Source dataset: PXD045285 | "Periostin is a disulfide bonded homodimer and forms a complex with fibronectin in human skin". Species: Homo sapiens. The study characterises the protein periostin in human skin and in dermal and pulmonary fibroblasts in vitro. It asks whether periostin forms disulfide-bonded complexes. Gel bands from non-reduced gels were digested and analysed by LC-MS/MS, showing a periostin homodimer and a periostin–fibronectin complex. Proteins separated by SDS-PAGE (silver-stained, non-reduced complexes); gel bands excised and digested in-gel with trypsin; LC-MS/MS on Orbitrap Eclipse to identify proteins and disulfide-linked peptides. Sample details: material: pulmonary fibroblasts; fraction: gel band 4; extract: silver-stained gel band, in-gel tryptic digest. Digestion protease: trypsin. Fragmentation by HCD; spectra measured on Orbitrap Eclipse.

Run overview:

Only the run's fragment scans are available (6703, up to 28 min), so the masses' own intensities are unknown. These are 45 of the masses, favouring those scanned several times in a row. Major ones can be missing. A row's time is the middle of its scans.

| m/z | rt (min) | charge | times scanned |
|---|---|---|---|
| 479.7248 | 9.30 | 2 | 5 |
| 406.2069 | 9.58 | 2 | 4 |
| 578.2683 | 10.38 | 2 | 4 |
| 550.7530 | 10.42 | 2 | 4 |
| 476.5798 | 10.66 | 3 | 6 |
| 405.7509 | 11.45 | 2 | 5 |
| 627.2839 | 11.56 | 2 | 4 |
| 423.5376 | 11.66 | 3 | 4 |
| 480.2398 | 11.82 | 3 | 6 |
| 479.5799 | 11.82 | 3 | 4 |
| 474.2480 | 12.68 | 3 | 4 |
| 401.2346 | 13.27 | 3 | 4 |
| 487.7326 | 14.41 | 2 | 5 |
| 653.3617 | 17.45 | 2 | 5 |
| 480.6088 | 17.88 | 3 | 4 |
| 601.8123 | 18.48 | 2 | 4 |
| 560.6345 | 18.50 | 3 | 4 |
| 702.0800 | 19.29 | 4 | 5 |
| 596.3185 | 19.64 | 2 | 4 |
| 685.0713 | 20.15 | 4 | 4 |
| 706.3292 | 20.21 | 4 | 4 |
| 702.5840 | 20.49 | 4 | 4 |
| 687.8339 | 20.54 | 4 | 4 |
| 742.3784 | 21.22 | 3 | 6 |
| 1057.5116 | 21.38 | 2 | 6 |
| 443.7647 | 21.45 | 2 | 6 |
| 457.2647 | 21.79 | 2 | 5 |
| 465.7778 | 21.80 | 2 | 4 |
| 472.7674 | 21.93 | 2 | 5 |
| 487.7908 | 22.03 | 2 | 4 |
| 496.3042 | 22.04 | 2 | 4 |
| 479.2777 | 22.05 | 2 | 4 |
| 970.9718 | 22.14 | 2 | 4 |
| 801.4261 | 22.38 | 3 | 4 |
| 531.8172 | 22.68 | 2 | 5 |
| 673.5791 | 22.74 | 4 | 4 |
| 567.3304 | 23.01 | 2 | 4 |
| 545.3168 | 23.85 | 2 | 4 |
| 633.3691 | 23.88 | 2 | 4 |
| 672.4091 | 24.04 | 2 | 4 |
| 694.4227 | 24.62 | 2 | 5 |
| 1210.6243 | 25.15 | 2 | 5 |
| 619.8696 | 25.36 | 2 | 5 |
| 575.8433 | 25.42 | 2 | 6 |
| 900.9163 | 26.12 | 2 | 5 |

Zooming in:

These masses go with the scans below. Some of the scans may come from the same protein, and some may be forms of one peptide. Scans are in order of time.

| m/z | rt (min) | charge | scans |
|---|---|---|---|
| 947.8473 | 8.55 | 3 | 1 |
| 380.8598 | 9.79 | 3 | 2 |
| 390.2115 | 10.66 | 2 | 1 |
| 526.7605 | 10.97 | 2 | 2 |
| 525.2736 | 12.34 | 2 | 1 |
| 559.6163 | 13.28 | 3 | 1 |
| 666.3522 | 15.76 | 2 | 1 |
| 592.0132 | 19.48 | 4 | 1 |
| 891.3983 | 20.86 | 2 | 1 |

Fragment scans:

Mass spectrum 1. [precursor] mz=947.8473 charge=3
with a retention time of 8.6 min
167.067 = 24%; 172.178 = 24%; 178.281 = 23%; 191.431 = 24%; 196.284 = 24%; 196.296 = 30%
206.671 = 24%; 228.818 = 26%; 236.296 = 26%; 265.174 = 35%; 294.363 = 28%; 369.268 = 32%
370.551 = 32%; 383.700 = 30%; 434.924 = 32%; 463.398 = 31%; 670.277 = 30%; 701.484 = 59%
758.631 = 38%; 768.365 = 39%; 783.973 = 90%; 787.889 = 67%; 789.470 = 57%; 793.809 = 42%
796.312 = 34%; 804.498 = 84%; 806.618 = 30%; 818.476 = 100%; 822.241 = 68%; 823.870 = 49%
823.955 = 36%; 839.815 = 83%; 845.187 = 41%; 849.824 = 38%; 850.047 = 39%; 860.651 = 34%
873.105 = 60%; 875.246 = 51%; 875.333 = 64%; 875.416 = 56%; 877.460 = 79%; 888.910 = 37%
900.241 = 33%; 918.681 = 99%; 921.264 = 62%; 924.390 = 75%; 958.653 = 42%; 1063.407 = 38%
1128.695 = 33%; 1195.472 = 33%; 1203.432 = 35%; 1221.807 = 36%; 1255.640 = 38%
Putative peptide: not identified

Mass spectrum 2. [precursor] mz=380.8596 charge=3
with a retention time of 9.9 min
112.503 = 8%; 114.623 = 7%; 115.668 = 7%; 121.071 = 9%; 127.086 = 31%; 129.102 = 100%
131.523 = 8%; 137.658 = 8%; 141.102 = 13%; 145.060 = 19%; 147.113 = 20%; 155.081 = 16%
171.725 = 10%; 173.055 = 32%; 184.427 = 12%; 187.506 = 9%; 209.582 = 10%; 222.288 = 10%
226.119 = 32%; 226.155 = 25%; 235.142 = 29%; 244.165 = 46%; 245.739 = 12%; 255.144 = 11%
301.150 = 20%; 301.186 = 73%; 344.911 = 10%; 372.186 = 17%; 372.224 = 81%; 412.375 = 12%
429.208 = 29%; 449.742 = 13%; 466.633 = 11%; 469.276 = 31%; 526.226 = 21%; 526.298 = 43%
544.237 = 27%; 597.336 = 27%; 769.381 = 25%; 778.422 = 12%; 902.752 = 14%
Putative peptide: DGAKGDAGPAGPK 0.99
Protein: Collagen alpha-1(I) chain (COL1A1, P02452)
Interpreted peaks:
129.102 y1-H2O+
372.224 y4+
301.186 y3+
244.165 y2+
526.298 y6+
173.055 b2+
226.119 AGP internal
127.086 GP-CO internal
469.276 y5+
429.208 b5+
235.142 y5++
597.336 y7+
544.237 b6+
226.155 y2-H2O+
769.381 y9+
526.226 b6-H2O+
147.113 y1+
301.150 KGD internal
145.060 a2+
372.186 b4+
155.081 GP internal

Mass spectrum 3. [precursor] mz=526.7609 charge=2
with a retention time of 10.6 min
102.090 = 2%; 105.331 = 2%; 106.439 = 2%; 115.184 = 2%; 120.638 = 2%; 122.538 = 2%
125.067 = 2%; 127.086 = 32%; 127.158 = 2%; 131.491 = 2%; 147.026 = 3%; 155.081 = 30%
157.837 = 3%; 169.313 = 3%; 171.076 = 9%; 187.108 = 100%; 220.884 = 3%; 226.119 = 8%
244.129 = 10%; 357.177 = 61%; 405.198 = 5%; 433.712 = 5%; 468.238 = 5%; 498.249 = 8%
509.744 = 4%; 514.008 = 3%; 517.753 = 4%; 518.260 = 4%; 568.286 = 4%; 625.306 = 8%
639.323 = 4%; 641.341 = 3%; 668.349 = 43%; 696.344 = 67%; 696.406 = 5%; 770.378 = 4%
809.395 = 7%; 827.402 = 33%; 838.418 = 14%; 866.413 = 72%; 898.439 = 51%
Putative peptide: GPAGERGSPGPA 0.98
Protein: Collagen alpha-1(I) chain (COL1A1, P02452)
Interpreted peaks:
187.108 y2+
866.413 b10+
898.439 y10+
827.402 y9+
127.086 a2+
155.081 b2+
838.418 a10+
244.129 y3+
226.119 b3+
625.306 b7+
498.249 y11++
809.395 b9+
433.712 b10++
405.198 b9++
770.378 y8+
568.286 b6+
517.753 p-H2O++
641.341 y7+

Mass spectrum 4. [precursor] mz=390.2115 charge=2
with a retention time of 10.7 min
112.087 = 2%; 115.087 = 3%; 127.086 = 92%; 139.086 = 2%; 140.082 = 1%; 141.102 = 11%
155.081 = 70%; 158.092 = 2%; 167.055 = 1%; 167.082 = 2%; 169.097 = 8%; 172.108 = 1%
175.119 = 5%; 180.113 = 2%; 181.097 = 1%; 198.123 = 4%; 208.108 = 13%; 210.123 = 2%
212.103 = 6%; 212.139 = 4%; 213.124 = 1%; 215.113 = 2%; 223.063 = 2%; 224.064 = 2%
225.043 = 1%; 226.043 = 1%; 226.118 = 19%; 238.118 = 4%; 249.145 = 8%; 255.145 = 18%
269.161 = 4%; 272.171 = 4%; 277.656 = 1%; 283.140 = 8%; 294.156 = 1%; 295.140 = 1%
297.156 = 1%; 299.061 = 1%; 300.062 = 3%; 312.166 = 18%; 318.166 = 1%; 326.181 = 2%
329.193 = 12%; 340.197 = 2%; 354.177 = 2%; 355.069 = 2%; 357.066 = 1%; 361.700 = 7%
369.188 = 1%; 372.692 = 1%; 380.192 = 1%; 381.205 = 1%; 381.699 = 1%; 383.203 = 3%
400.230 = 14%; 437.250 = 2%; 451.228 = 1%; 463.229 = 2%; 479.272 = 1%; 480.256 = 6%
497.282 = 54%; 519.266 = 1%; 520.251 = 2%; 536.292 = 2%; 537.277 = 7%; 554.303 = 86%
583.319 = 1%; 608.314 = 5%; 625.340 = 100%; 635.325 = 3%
Putative peptide: GAPGPAGPR 0.99
Protein: Collagen alpha-1(III) chain (COL3A1, P02461)
Interpreted peaks:
127.086 PG-CO internal
554.303 y6+
155.081 PG internal
497.282 y5+
226.118 b3+
312.166 y3-NH3+
255.145 y2-NH3+
400.230 y4+
208.108 b3-H2O+
329.193 y3+
141.102 AP-CO internal
283.140 b4+
169.097 AP internal
249.145 y5++
537.277 y6-NH3+
361.700 y8++
480.256 y5-NH3+
175.119 y1+
198.123 a3+
272.171 y2+
383.203 y4-NH3+
158.092 y1-NH3+
112.087 immonium R-NH3
326.181 y7++
277.656 y6++
381.205 p-H2O++
381.699 p-NH3++
380.192 b5+
451.228 b6+

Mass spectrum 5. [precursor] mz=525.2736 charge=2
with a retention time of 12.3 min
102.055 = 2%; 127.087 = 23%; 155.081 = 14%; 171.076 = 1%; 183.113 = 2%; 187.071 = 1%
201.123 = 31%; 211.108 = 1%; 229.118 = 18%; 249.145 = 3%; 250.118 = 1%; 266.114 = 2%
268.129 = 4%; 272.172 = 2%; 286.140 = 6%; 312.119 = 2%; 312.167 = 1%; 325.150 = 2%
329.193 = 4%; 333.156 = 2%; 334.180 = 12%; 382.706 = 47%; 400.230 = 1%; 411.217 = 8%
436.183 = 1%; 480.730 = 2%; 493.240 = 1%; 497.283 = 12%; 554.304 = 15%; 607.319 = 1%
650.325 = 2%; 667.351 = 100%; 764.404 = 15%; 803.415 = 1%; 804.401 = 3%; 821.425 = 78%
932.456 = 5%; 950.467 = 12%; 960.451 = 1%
Putative peptide: no reliable match

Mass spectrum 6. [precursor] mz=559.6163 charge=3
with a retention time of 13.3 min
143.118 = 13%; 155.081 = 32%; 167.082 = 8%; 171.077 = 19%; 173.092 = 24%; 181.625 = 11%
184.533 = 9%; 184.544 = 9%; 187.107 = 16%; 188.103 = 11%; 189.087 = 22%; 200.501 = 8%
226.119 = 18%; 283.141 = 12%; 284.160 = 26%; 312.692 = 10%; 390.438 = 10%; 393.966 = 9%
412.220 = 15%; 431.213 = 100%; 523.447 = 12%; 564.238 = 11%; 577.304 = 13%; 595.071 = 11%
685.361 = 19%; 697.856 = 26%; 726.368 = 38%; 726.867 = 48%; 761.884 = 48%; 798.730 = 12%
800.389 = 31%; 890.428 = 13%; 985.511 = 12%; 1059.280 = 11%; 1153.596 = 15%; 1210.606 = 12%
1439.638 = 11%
Putative peptide: GPAGPNGIP[+15.9949]GEKGPAGER 0.35 or something else 0.65
Protein: Collagen alpha-1(III) chain (COL3A1, P02461), if the peptide is right
Interpreted peaks:
726.867 y15++ isotope
761.884 y16++
726.368 y15++
155.081 b2+
697.856 y14++
284.160 GIP[+15.9949] internal
226.119 b3+
412.220 EKGP internal
283.141 b4+

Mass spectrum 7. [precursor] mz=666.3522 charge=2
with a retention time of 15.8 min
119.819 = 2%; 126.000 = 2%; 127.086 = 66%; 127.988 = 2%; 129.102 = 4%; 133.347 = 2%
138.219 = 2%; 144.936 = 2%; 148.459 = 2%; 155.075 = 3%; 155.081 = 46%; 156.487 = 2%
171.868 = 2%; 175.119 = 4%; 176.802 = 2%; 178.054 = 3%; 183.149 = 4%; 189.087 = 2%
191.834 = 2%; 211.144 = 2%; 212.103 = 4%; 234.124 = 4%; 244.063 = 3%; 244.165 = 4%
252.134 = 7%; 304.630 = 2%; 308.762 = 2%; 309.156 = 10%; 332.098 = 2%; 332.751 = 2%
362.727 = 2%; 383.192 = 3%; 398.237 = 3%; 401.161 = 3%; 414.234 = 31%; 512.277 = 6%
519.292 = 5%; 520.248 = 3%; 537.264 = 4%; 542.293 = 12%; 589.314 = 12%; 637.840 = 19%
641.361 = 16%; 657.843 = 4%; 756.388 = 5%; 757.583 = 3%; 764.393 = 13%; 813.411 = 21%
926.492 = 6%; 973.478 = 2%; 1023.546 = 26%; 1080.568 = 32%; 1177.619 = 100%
Putative peptide: GPPGPQ[+0.9840]GATGPLGPK 0.80 or something else 0.20
Protein: Collagen alpha-1(II) chain (COL2A1, P02458), if the peptide is right
Interpreted peaks:
1177.619 y13+
127.086 a2+
155.081 b2+
1080.568 y12+
1023.546 y11+
637.840 y14++
589.314 y13++
309.156 b4+
252.134 b3+
512.277 y11++
926.492 y10+
244.165 y2+
657.843 p-NH3++
234.124 b3-H2O+
183.149 PL-CO internal
129.102 y1-H2O+
211.144 PL internal

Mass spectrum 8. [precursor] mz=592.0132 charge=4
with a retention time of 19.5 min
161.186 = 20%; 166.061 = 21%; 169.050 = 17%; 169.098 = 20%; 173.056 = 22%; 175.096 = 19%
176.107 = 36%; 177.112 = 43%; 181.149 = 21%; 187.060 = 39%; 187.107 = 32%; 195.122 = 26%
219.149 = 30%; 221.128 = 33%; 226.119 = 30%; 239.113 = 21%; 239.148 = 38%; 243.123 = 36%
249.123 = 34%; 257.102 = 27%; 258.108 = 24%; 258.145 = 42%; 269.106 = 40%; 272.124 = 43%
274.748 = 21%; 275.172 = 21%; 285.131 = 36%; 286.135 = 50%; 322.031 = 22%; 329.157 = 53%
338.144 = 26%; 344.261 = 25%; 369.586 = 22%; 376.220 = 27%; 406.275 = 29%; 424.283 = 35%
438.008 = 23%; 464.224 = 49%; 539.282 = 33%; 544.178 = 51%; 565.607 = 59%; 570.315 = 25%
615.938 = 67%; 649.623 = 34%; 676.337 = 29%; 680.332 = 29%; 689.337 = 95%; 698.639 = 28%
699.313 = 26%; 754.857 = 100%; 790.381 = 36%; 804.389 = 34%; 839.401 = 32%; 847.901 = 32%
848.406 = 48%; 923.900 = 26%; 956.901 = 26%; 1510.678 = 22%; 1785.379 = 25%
Putative peptide: GDVFTC[+47.9847]SVMHEALHNHYTQK 0.85 or something else 0.15
Interpreted peaks:
754.857 y12++
689.337 y11++
615.938 y15+++
565.607 y14+++
464.224 y7++
848.406 y14++ isotope
272.124 b3+
258.145 y2-NH3+
269.106 MH internal
790.381 y6+
804.389 y13++
249.123 FT internal
649.623 y16+++
539.282 y4+
221.128 FT-CO internal
847.901 y14++
839.401 y14-NH3++
187.107 SV internal
226.119 y5+++
680.332 y11-H2O++
676.337 y5+
698.639 y17+++
376.220 y3+
338.144 HEA internal
173.056 b2+
275.172 y2+
169.098 SV-H2O internal

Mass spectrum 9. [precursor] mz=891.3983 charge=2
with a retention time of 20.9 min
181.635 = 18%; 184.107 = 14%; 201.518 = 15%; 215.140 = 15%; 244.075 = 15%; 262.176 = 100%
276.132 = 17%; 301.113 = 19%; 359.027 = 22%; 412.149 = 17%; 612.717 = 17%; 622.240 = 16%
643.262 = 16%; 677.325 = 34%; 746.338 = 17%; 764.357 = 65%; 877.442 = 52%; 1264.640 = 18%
Putative peptide: none found

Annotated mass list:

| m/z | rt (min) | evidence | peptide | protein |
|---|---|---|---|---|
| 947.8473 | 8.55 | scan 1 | unlabelled | - |
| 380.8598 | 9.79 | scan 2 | DGAKGDAGPAGPK | COL1A1 |
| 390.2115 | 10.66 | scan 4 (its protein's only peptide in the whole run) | GAPGPAGPR | COL3A1 (rests on one peptide) |
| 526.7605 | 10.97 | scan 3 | GPAGERGSPGPA | COL1A1 |
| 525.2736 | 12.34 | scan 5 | unlabelled | - |
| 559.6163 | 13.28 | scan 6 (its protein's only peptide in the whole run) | GPAGPNGIP[+15.9949]GEKGPAGER (only a guess) | COL3A1, if the peptide is right (rests on one peptide) |
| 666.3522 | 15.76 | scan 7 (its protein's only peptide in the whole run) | GPPGPQ[+0.9840]GATGPLGPK (uncertain) | COL2A1, if the peptide is right (rests on one peptide) |
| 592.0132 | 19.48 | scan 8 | GDVFTC[+47.9847]SVMHEALHNHYTQK | - |
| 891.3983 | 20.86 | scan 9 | unlabelled | - |

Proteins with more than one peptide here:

- Scans 2 and 3: 2 peptides of Collagen alpha-1(I) chain (COL1A1, P02452). These scans cover residues 274-286 and 506-517 of its 1464 residues.